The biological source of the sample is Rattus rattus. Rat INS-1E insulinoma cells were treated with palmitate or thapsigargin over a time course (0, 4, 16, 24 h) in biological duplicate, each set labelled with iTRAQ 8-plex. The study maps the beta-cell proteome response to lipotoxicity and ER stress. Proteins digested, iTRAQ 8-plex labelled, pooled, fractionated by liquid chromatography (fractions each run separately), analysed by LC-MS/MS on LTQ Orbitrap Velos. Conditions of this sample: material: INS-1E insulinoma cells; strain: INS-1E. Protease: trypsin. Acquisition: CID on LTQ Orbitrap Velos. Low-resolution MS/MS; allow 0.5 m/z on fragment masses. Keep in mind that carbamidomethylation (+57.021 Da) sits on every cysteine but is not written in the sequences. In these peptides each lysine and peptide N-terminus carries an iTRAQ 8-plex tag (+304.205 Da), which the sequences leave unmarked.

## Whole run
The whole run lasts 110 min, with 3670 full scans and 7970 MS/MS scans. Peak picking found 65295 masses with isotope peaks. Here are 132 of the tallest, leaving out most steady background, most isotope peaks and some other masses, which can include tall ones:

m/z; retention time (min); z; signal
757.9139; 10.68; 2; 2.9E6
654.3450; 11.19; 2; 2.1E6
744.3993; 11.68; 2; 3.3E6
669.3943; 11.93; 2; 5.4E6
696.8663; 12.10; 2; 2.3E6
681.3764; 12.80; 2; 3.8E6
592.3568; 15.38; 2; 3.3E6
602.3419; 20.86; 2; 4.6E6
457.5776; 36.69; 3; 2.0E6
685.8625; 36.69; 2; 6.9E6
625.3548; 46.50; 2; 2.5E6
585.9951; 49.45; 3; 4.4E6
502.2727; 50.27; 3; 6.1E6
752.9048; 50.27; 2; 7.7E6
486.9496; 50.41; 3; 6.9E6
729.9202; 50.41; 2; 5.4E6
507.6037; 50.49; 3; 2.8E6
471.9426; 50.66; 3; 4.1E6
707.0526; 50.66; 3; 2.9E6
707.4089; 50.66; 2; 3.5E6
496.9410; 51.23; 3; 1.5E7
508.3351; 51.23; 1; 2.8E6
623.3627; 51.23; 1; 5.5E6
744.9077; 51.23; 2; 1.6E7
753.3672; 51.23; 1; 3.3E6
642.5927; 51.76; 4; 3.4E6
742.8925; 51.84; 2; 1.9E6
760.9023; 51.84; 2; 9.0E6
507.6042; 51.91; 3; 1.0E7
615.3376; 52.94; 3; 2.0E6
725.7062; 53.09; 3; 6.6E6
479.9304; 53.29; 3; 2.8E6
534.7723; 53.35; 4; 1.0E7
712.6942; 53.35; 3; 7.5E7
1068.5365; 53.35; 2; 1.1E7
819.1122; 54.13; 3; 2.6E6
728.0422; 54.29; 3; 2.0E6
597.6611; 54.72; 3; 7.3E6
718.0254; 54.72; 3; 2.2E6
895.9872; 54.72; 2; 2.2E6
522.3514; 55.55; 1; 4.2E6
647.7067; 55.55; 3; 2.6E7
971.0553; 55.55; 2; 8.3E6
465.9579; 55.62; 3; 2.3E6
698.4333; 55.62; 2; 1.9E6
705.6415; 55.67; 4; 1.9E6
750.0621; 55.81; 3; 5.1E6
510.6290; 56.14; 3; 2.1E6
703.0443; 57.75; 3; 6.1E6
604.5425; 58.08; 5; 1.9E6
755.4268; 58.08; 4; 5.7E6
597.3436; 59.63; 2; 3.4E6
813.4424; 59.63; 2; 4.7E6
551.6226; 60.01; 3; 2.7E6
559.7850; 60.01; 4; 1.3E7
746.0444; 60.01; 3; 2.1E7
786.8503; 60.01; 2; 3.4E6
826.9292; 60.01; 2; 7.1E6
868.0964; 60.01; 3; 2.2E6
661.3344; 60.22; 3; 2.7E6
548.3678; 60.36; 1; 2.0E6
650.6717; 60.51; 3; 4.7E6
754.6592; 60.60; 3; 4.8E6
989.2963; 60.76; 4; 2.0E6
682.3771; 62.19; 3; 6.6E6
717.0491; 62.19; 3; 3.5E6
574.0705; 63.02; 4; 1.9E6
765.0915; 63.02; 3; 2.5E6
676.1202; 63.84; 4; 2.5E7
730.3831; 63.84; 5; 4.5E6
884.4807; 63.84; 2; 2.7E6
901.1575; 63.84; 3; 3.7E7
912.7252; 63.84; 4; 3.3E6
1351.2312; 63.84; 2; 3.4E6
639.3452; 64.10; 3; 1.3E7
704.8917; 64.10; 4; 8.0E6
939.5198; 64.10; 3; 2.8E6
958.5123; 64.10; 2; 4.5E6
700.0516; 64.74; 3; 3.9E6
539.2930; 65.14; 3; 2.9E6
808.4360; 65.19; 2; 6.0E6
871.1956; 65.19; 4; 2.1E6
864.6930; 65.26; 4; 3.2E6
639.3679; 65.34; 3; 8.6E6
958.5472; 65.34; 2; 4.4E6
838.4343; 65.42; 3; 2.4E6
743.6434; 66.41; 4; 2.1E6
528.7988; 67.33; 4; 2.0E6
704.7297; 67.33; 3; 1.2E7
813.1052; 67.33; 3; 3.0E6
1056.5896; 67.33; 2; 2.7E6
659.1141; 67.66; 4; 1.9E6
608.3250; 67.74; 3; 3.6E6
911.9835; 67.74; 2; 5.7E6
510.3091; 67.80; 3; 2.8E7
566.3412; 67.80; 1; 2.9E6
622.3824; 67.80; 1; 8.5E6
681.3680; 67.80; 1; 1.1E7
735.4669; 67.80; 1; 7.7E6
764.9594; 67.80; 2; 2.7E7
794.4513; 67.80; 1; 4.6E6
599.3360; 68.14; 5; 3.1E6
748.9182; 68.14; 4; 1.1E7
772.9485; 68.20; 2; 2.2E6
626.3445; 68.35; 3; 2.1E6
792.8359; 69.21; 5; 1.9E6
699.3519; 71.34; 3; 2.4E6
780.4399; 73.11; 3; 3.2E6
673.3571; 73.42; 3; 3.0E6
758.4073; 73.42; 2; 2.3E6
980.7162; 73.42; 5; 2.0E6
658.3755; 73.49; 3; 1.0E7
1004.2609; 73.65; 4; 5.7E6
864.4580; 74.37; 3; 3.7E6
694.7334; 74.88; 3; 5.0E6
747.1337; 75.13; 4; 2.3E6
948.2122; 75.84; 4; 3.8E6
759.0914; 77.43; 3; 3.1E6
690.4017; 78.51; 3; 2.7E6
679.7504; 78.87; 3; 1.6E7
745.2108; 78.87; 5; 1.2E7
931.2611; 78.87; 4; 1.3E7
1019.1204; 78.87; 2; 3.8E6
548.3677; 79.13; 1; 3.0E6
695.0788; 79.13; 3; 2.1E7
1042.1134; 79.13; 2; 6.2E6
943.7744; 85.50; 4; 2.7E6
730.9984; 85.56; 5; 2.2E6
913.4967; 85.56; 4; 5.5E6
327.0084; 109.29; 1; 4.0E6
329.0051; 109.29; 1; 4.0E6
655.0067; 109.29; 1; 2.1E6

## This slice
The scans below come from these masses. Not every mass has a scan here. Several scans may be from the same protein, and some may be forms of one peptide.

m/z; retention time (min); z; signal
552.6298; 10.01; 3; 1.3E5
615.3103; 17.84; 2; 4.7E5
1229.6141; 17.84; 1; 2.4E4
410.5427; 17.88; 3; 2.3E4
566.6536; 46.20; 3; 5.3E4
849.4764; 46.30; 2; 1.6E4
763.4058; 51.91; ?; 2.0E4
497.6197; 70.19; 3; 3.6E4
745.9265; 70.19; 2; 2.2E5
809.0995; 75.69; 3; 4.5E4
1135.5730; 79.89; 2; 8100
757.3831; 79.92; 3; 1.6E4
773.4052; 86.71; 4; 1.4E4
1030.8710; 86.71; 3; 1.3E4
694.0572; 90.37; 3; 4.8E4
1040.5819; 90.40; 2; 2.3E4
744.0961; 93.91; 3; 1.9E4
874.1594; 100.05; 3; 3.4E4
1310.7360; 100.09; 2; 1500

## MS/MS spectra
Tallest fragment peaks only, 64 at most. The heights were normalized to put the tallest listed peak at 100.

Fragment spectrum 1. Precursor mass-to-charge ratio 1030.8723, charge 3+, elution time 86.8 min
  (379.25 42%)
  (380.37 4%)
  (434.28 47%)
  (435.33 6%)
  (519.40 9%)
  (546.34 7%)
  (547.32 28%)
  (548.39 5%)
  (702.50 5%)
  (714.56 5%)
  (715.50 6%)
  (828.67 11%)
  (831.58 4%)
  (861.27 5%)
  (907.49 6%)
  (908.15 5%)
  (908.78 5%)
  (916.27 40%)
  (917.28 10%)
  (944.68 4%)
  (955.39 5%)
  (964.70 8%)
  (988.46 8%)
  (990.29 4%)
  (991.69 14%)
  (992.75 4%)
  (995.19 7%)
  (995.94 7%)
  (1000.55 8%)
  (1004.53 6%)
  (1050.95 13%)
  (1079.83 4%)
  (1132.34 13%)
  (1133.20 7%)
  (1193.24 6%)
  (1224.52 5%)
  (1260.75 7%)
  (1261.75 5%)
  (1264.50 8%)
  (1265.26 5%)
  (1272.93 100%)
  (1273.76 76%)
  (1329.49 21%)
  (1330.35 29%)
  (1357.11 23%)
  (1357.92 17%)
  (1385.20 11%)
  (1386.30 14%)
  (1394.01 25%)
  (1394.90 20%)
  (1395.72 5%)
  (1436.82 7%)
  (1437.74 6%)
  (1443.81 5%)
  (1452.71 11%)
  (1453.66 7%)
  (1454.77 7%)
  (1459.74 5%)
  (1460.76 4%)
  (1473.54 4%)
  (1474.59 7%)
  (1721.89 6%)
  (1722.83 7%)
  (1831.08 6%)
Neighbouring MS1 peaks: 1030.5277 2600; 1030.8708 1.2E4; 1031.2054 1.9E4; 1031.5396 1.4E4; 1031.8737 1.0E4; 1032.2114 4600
Ranking:
- EIPALYPGDQLLGYCSLFRVDGFR (0.90)
Source protein: von Willebrand factor A domain containing 5B2 (Vwa5b2, D4A7U5, Rattus norvegicus)
Identified fragments:
379.25: y3+
1831.08: y15+
916.27: y15++
1050.95: y18++
1132.34: y19++
1272.93: y22++
1329.49: y23++
434.28: b1+
547.32: b2+
715.50: b4+
828.67: b5+
991.69: b6+
1260.75: b9+
1357.11: b21++
1385.20: b22++
1459.74: y12-NH3+
519.40: a2+
380.37: y3+ iso1
435.33: b1+ iso1
548.39: b2+ iso1
992.75: b6+ iso1
1261.75: b9+ iso1
1460.76: y12-NH3+ iso1

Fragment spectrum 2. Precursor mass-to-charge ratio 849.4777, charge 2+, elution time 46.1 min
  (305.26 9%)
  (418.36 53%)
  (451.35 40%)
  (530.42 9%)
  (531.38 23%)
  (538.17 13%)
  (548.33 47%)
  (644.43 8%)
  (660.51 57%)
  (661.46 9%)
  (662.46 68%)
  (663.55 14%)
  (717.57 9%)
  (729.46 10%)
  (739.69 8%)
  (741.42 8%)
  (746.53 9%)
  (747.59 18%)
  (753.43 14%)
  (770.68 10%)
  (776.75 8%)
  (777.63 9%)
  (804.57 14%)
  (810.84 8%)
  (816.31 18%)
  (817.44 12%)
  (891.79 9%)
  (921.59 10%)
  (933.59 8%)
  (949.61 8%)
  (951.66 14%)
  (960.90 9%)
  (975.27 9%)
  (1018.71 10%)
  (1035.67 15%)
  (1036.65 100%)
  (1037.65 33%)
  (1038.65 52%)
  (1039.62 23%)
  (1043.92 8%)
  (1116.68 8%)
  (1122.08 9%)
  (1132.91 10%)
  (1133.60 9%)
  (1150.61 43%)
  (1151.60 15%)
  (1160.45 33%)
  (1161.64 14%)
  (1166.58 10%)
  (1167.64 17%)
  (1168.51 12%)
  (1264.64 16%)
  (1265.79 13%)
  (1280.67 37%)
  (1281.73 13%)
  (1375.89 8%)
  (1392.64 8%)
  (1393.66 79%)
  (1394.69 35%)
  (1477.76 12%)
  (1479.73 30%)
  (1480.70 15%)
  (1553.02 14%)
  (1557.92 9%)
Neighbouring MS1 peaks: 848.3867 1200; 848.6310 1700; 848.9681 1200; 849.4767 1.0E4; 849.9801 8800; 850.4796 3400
Ranking:
- LLESSSDNPK (0.99)
Source protein: DNA-dependent protein kinase catalytic subunit (Prkdc, D3ZTN0, Rattus norvegicus)
Identified fragments:
451.35: y1+
548.33: y2+
662.46: y3+
777.63: y4+
951.66: y6+
1038.65: y7+
1167.64: y8+
1280.67: y9+
418.36: b1+
660.51: b3+
747.59: b4+
921.59: b6+
1036.65: b7+
1150.61: b8+
530.42: y2-H2O+
644.43: y3-H2O+
933.59: y6-H2O+
729.46: b4-H2O+
1133.60: b8-NH3+
531.38: b2+ or y2-NH3+
661.46: b3+ iso1
663.55: y3+ iso1
1037.65: b7+ iso1
1039.62: y7+ iso1
1151.60: b8+ iso1
1168.51: y8+ iso1
1281.73: y9+ iso1

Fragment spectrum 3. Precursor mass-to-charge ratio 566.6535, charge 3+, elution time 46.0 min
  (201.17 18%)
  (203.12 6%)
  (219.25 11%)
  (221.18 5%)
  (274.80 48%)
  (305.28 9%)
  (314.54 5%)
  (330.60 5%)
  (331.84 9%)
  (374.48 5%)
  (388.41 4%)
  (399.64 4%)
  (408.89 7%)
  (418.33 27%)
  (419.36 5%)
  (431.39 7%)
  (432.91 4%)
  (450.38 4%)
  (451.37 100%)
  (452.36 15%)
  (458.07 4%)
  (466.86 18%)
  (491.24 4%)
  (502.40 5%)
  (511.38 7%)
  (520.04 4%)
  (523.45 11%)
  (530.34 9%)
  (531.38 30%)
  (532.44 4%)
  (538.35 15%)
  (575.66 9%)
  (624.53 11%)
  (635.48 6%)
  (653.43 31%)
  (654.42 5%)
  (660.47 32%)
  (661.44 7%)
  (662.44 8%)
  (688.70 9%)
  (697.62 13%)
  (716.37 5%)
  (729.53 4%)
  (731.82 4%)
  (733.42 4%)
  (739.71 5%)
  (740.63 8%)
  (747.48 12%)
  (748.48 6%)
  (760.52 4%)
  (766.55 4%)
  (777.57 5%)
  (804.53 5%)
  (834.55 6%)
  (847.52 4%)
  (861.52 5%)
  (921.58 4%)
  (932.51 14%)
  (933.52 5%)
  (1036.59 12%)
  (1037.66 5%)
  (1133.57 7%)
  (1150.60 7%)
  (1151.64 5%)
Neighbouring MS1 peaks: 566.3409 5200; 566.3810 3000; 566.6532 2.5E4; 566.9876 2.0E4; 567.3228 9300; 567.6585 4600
Same neutral mass as scan 2, in a different charge state and at about the same time. Shared peaks include that scan's b3+, b4+, b6+, b7+, b8+, y1+, y3+ and y4+.
Ranking:
- LLESSSDNPK (0.99)
Source protein: DNA-dependent protein kinase catalytic subunit (Prkdc, D3ZTN0, Rattus norvegicus)
Identified fragments:
451.37: y1+
274.80: y2++
662.44: y3+
331.84: y3++
777.57: y4+
432.91: y5++
520.04: y7++
418.33: b1+
531.38: b2+
660.47: b3+
747.48: b4+
834.55: b5+
921.58: b6+
1036.59: b7+
1150.60: b8+
624.53: b9++
530.34: y2-H2O+
847.52: y5-NH3+
729.53: b4-H2O+
1133.57: b8-NH3+
419.36: b1+ iso1
452.36: y1+ iso1
532.44: b2+ iso1
661.44: b3+ iso1
748.48: b4+ iso1
1037.66: b7+ iso1
1151.64: b8+ iso1

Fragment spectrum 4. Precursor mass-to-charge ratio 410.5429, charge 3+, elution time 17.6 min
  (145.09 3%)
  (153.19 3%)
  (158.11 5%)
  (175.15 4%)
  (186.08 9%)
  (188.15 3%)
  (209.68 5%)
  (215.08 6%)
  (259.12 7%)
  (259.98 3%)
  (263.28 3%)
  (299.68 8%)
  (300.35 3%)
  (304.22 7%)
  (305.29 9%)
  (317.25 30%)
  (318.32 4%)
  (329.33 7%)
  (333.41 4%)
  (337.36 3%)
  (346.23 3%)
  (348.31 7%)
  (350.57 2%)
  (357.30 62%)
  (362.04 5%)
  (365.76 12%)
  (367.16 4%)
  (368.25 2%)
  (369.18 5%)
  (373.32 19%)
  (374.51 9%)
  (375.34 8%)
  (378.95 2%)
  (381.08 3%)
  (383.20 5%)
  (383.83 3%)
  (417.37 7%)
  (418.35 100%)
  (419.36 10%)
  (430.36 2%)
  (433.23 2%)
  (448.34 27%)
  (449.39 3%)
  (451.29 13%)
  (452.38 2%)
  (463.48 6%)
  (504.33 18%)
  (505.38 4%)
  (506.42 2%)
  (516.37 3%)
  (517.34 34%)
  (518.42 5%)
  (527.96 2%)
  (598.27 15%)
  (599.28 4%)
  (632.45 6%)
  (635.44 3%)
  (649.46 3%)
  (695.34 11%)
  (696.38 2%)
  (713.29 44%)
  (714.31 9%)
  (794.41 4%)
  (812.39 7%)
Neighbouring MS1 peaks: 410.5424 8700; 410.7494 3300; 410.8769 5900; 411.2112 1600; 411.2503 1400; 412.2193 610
Ranking:
- LVDM[Oxidation]M[Oxidation]ER (0.99)
Source protein: RNA helicase (Ddx3x, D4ADE8, Rattus norvegicus)
Identified fragments:
175.15: y1+
304.22: y2+
451.29: y3+
598.27: y4+
299.68: y4++
713.29: y5+
357.30: y5++
812.39: y6+
418.35: b1+
517.34: b2+
632.45: b3+
158.11: y1-NH3+
433.23: y3-H2O+
695.34: y5-H2O+
419.36: b1+ iso1
452.38: y3+ iso1
518.42: b2+ iso1
599.28: y4+ iso1
696.38: y5-H2O+ iso1
714.31: y5+ iso1

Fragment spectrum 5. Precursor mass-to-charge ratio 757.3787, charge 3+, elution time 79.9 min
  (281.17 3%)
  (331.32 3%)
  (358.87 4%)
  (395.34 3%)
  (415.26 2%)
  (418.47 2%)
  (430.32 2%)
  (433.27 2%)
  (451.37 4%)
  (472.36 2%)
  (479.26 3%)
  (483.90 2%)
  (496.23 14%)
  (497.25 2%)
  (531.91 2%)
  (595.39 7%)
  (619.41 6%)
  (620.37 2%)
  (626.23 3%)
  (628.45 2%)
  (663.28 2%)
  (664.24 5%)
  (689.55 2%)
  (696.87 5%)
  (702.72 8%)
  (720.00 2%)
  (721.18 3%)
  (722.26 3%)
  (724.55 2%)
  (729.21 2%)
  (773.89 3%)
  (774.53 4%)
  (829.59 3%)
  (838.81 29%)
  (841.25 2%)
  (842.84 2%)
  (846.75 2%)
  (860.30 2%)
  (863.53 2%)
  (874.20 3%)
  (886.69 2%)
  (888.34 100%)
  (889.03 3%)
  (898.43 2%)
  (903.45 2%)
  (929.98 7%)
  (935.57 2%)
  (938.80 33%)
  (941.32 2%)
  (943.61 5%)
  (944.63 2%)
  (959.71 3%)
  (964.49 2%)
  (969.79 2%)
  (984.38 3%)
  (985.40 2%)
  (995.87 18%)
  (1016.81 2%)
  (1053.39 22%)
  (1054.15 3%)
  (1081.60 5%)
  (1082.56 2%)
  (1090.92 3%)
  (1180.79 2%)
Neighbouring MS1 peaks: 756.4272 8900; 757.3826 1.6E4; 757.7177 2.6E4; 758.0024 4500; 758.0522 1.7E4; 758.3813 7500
Ranking:
- SINPLGGFVHYGEVTNDF (0.90)
Source protein: Large ribosomal subunit protein uL3 (Rpl3, P21531, Rattus norvegicus)
Identified fragments:
281.17: y2+
395.34: y3+
496.23: y4+
1081.60: y9+
619.41: b3+
829.59: b5+
886.69: b6+
943.61: b7+
773.89: b12++
838.81: b13++
888.34: b14++
938.80: b15++
995.87: b16++
1053.39: b17++
479.26: y4-NH3+
497.25: y4+ iso1
620.37: b3+ iso1
944.63: b7+ iso1
1082.56: y9+ iso1

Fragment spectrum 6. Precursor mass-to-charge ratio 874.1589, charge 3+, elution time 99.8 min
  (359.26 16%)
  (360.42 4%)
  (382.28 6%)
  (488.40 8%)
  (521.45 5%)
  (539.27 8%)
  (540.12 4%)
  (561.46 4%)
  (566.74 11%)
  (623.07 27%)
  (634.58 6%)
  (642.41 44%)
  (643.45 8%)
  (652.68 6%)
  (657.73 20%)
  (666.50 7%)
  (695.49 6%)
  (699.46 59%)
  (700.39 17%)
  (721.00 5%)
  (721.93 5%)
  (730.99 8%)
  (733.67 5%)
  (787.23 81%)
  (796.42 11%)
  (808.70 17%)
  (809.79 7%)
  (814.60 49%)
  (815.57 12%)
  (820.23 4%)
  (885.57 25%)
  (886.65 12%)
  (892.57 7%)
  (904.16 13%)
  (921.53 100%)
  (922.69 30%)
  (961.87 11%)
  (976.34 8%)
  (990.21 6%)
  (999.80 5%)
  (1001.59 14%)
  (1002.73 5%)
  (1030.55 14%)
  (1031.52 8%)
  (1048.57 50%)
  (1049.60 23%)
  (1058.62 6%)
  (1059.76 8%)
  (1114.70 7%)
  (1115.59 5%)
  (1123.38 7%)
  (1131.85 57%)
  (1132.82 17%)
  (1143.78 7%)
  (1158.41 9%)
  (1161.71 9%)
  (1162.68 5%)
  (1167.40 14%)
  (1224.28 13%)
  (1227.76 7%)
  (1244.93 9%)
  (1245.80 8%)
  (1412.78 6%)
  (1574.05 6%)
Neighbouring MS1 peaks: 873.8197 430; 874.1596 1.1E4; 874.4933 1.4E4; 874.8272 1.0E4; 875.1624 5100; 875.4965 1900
Ranking:
- TAAFLLPILSQIYADGPGEALR (0.99)
Source protein: RNA helicase (Ddx3x, D4ADE8, Rattus norvegicus)
Identified fragments:
359.26: y3+
488.40: y4+
642.41: y6+
699.46: y7+
814.60: y8+
885.57: y9+
1048.57: y10+
1161.71: y11+
695.49: b4+
808.70: b5+
921.53: b6+
1244.93: b9+
623.07: b9++
787.23: b12++
904.16: b14++
961.87: b15++
990.21: b16++
1167.40: b20++
796.42: y8-H2O+
1030.55: y10-H2O+
1158.41: b20-H2O++
1131.85: b8+ or b19++
360.42: y3+ iso1
643.45: y6+ iso1
700.39: y7+ iso1
809.79: b5+ iso1
815.57: y8+ iso1
886.65: y9+ iso1
922.69: b6+ iso1
1049.60: y10+ iso1
1162.68: y11+ iso1
1245.80: b9+ iso1

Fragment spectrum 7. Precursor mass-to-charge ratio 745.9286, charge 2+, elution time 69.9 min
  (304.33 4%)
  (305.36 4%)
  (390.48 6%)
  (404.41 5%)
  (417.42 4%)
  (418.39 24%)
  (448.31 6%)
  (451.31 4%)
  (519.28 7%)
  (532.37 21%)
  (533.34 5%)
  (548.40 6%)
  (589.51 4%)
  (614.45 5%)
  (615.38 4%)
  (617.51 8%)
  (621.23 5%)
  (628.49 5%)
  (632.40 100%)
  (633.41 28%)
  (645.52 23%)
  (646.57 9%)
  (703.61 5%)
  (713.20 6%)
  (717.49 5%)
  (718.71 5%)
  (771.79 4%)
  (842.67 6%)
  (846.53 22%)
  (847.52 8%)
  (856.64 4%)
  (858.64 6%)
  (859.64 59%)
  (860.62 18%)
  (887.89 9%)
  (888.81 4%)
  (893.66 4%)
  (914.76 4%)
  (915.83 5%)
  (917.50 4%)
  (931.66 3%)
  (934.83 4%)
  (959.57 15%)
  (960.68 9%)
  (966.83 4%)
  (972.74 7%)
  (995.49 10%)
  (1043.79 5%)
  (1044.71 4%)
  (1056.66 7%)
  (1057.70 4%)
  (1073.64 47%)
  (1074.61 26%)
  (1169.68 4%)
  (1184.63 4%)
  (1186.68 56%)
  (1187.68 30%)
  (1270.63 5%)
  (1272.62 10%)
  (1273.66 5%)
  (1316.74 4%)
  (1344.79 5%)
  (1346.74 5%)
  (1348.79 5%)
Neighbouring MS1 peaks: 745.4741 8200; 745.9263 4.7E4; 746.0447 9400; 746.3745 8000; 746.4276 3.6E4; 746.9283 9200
Ranking:
- LNLVDLAGSER (0.85)
- INLVDLAGSER (0.10)
Source protein: Kinesin-like protein (Kif3b, A0ABK0LAF7, Rattus norvegicus) (or a close relative)
Identified fragments for the leading candidate:
304.33: y2+
448.31: y4+
519.28: y5+
632.40: y6+
846.53: y8+
959.57: y9+
1073.64: y10+
418.39: b1+
532.37: b2+
645.52: b3+
859.64: b5+
972.74: b6+
1043.79: b7+
1316.74: b10+
614.45: y6-H2O+
1056.66: y10-NH3+
628.49: b3-NH3+
1169.68: b9-H2O+
390.48: a1+
617.51: a3+
533.34: b2+ iso1
633.41: y6+ iso1
646.57: b3+ iso1
847.52: y8+ iso1
860.62: b5+ iso1
960.68: y9+ iso1
1044.71: b7+ iso1
1057.70: y10-NH3+ iso1
1074.61: y10+ iso1

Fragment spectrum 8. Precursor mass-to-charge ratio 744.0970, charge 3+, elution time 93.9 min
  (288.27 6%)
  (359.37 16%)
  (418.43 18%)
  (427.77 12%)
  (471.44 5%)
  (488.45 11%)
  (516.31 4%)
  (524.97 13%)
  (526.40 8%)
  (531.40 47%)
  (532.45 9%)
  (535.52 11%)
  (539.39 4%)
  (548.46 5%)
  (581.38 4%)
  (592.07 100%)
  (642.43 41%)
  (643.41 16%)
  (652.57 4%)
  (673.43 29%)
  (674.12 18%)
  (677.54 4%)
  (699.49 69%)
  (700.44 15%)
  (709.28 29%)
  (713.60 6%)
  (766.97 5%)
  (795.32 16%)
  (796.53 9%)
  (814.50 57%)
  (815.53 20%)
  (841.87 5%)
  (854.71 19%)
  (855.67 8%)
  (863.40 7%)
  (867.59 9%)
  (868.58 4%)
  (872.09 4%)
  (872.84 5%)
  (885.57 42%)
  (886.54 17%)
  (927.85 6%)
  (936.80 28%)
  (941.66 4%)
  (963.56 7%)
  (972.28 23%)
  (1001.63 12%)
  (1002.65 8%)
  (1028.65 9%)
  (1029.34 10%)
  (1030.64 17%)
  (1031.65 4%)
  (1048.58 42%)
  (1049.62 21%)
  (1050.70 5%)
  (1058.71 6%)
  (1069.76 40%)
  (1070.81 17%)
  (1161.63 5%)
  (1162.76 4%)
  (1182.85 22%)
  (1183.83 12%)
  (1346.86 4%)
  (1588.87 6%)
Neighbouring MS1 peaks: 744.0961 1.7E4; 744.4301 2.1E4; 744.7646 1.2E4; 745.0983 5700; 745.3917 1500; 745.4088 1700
Compared with scan 6, this peptide measures about 390.19 Da lighter. The peaks in common include scan 6's y3+, y4+, y6+, y7+, y8+, y9+, y10+ and y11+. Moved by the same mass, divided by the ion's charge: scan 6's b5+ to 418.43 (b1+ here), b6+ to 531.40 (b2+ here), b9+ to 854.71 (b5+ here), b12++ to 592.07 (b8++ here), b14++ to 709.28 (b10++ here).
Ranking:
- LLPILSQIYADGPGEALR (0.99)
Source protein: RNA helicase (Ddx3x, D4ADE8, Rattus norvegicus)
Identified fragments:
288.27: y2+
359.37: y3+
488.45: y4+
642.43: y6+
699.49: y7+
814.50: y8+
885.57: y9+
1048.58: y10+
524.97: y10++
1161.63: y11+
581.38: y11++
418.43: b1+
531.40: b2+
854.71: b5+
941.66: b6+
1069.76: b7+
535.52: b7++
1182.85: b8+
592.07: b8++
673.43: b9++
709.28: b10++
1588.87: b12+
795.32: b12++
872.09: b14++
936.80: b15++
972.28: b16++
1028.65: b17++
927.85: b15-H2O++
713.60: a4+
532.45: b2+ iso1
643.41: y6+ iso1
700.44: y7+ iso1
815.53: y8+ iso1
855.67: b5+ iso1
886.54: y9+ iso1
1049.62: y10+ iso1
1070.81: b7+ iso1
1162.76: y11+ iso1
1183.83: b8+ iso1

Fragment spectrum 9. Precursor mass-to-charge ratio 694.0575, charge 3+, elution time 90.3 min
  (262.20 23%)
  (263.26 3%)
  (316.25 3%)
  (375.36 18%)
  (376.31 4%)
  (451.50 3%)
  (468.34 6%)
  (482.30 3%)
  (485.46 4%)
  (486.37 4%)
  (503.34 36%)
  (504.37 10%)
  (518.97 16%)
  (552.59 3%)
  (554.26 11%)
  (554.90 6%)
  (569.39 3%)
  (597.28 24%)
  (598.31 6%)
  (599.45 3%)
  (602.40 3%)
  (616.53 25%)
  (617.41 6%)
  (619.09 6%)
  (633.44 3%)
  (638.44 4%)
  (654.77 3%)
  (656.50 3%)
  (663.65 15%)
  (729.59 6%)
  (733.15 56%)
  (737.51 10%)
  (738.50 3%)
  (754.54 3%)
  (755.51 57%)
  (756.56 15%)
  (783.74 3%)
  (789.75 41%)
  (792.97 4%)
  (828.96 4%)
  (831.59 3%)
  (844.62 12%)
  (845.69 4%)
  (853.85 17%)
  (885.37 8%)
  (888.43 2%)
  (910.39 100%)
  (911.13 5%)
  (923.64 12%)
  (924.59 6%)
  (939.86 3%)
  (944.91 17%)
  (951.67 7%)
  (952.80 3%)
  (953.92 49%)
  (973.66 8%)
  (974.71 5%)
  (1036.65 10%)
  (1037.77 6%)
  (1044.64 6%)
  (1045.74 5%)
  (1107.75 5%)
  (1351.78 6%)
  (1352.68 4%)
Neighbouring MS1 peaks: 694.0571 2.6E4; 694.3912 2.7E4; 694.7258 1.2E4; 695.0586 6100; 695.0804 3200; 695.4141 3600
Ranking:
- YTSVPALAEDILQLSR (0.99)
Source protein: Mitoguardin 2 (Miga2, A6JTY1, Rattus norvegicus)
Identified fragments:
262.20: y2+
375.36: y3+
503.34: y4+
616.53: y5+
729.59: y6+
844.62: y7+
973.66: y8+
1044.64: y9+
663.65: y12++
468.34: b1+
569.39: b2+
656.50: b3+
755.51: b4+
923.64: b6+
1036.65: b7+
518.97: b7++
1107.75: b8+
554.26: b8++
619.09: b9++
1351.78: b10+
733.15: b11++
789.75: b12++
853.85: b13++
910.39: b14++
953.92: b15++
485.46: y4-H2O+
638.44: b3-H2O+
737.51: b4-H2O+
944.91: b15-H2O++
376.31: y3+ iso1
504.37: y4+ iso1
617.41: y5+ iso1
738.50: b4-H2O+ iso1
845.69: y7+ iso1
924.59: b6+ iso1
974.71: y8+ iso1
1037.77: b7+ iso1
1045.74: y9+ iso1
1352.68: b10+ iso1

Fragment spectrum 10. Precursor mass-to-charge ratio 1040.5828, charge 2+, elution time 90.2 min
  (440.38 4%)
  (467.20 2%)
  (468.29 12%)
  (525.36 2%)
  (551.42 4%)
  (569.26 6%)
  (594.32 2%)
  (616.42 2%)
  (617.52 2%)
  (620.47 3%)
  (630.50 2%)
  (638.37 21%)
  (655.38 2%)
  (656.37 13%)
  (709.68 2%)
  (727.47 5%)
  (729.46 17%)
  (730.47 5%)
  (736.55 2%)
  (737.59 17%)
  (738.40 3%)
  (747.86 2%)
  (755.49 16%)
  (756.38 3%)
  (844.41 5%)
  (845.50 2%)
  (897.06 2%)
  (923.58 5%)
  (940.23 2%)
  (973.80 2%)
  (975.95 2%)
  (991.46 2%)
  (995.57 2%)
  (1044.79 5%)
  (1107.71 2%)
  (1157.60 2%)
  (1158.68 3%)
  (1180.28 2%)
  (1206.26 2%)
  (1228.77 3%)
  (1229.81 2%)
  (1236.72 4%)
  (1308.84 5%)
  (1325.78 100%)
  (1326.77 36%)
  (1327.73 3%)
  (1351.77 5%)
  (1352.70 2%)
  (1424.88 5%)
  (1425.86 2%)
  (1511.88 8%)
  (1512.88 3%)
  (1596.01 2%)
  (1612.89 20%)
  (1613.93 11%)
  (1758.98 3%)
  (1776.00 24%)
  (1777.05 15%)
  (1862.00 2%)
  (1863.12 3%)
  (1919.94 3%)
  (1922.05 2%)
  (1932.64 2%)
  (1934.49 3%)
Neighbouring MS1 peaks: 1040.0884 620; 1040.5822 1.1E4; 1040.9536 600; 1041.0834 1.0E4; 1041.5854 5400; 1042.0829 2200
Same neutral mass as scan 9, at another charge and at about the same time. Recurring here: that scan's b3+, b4+, b6+, b8+, b10+, y5+, y6+ and y7+.
Ranking:
- YTSVPALAEDILQLSR (0.99)
Source protein: Mitoguardin 2 (Miga2, A6JTY1, Rattus norvegicus)
Identified fragments:
616.42: y5+
729.46: y6+
844.41: y7+
1157.60: y10+
1228.77: y11+
1325.78: y12+
1424.88: y13+
1511.88: y14+
1612.89: y15+
468.29: b1+
569.26: b2+
656.37: b3+
755.49: b4+
923.58: b6+
1107.71: b8+
1236.72: b9+
1351.77: b10+
1308.84: y12-NH3+
1596.01: y15-NH3+
551.42: b2-H2O+
638.37: b3-H2O+
737.59: b4-H2O+
440.38: a1+
727.47: a4+
730.47: y6+ iso1
756.38: b4+ iso1
845.50: y7+ iso1
1229.81: y11+ iso1
1326.77: y12+ iso1
1352.70: b10+ iso1
1425.86: y13+ iso1
1512.88: y14+ iso1
1613.93: y15+ iso1

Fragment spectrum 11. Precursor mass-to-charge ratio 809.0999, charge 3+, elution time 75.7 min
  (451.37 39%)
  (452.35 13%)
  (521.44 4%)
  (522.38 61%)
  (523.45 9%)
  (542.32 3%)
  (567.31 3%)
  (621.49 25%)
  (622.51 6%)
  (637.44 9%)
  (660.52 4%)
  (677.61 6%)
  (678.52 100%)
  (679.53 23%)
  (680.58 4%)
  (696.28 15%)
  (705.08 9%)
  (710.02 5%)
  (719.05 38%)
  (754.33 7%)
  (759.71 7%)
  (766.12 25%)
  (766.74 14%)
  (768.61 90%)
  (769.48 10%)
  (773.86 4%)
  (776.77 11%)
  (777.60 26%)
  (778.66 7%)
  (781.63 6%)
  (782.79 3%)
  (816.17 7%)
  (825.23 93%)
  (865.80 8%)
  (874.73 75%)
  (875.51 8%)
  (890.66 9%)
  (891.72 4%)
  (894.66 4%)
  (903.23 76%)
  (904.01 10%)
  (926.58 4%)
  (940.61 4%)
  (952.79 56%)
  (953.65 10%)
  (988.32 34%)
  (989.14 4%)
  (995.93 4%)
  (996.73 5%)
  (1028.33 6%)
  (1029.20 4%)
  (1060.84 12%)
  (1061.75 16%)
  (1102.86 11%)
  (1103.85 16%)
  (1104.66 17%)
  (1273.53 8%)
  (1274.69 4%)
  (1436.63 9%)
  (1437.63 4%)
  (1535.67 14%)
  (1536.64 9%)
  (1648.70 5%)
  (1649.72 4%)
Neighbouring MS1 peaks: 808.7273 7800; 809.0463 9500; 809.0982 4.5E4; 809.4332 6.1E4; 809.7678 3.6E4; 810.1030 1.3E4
Ranking:
- FSNTGEDW[Dioxidation]YVLVGVAK (0.85)
- none of these (0.15)
Source protein: Splicing factor 3B subunit 3 (Sf3b3, E9PT66, Rattus norvegicus)
Identified fragments:
451.37: y1+
522.38: y2+
621.49: y3+
678.52: y4+
777.60: y5+
890.66: y6+
754.33: b4+
940.61: b6+
1273.53: b8+
637.44: b8++
1436.63: b9+
719.05: b9++
1535.67: b10+
768.61: b10++
1648.70: b11+
825.23: b11++
874.73: b12++
903.23: b13++
952.79: b14++
988.32: b15++
660.52: y4-H2O+
521.44: b2-H2O+
710.02: b9-H2O++
816.17: b11-H2O++
523.45: y2+ iso1
622.51: y3+ iso1
679.53: y4+ iso1
778.66: y5+ iso1
891.72: y6+ iso1
1274.69: b8+ iso1
1437.63: b9+ iso1
1536.64: b10+ iso1
1649.72: b11+ iso1

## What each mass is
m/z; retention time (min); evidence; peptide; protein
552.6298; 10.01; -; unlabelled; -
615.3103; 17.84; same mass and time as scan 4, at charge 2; LVDM[Oxidation]M[Oxidation]ER; Ddx3x
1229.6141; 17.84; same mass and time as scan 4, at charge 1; LVDM[Oxidation]M[Oxidation]ER; Ddx3x
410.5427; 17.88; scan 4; LVDM[Oxidation]M[Oxidation]ER; Ddx3x
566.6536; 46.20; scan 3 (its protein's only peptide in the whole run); LLESSSDNPK; Prkdc (rests on one peptide)
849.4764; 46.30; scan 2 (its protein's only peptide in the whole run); LLESSSDNPK; Prkdc (rests on one peptide)
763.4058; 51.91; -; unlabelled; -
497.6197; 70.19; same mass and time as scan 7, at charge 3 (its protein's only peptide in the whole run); LNLVDLAGSER; Kif3b (or a close relative) (rests on one peptide)
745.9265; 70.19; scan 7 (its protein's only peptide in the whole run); LNLVDLAGSER; Kif3b (or a close relative) (rests on one peptide)
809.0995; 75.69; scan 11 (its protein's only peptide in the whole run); FSNTGEDW[Dioxidation]YVLVGVAK; Sf3b3 (rests on one peptide)
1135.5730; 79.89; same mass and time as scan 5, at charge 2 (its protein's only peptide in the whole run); SINPLGGFVHYGEVTNDF; Rpl3 (rests on one peptide)
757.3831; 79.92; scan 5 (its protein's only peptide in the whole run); SINPLGGFVHYGEVTNDF; Rpl3 (rests on one peptide)
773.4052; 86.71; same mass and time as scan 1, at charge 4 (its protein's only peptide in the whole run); EIPALYPGDQLLGYCSLFRVDGFR; Vwa5b2 (rests on one peptide)
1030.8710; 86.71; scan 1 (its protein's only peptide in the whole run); EIPALYPGDQLLGYCSLFRVDGFR; Vwa5b2 (rests on one peptide)
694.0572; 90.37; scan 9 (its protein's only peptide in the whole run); YTSVPALAEDILQLSR; Miga2 (rests on one peptide)
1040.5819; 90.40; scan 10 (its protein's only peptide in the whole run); YTSVPALAEDILQLSR; Miga2 (rests on one peptide)
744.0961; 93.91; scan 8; LLPILSQIYADGPGEALR; Ddx3x
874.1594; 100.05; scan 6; TAAFLLPILSQIYADGPGEALR; Ddx3x
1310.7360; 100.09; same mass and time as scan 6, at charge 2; TAAFLLPILSQIYADGPGEALR; Ddx3x

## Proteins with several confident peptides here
- Scans 4, 6 and 8: 3 peptides of RNA helicase (Ddx3x, D4ADE8, Rattus norvegicus). These scans cover residues 231-252 and 327-333 of its 662 residues.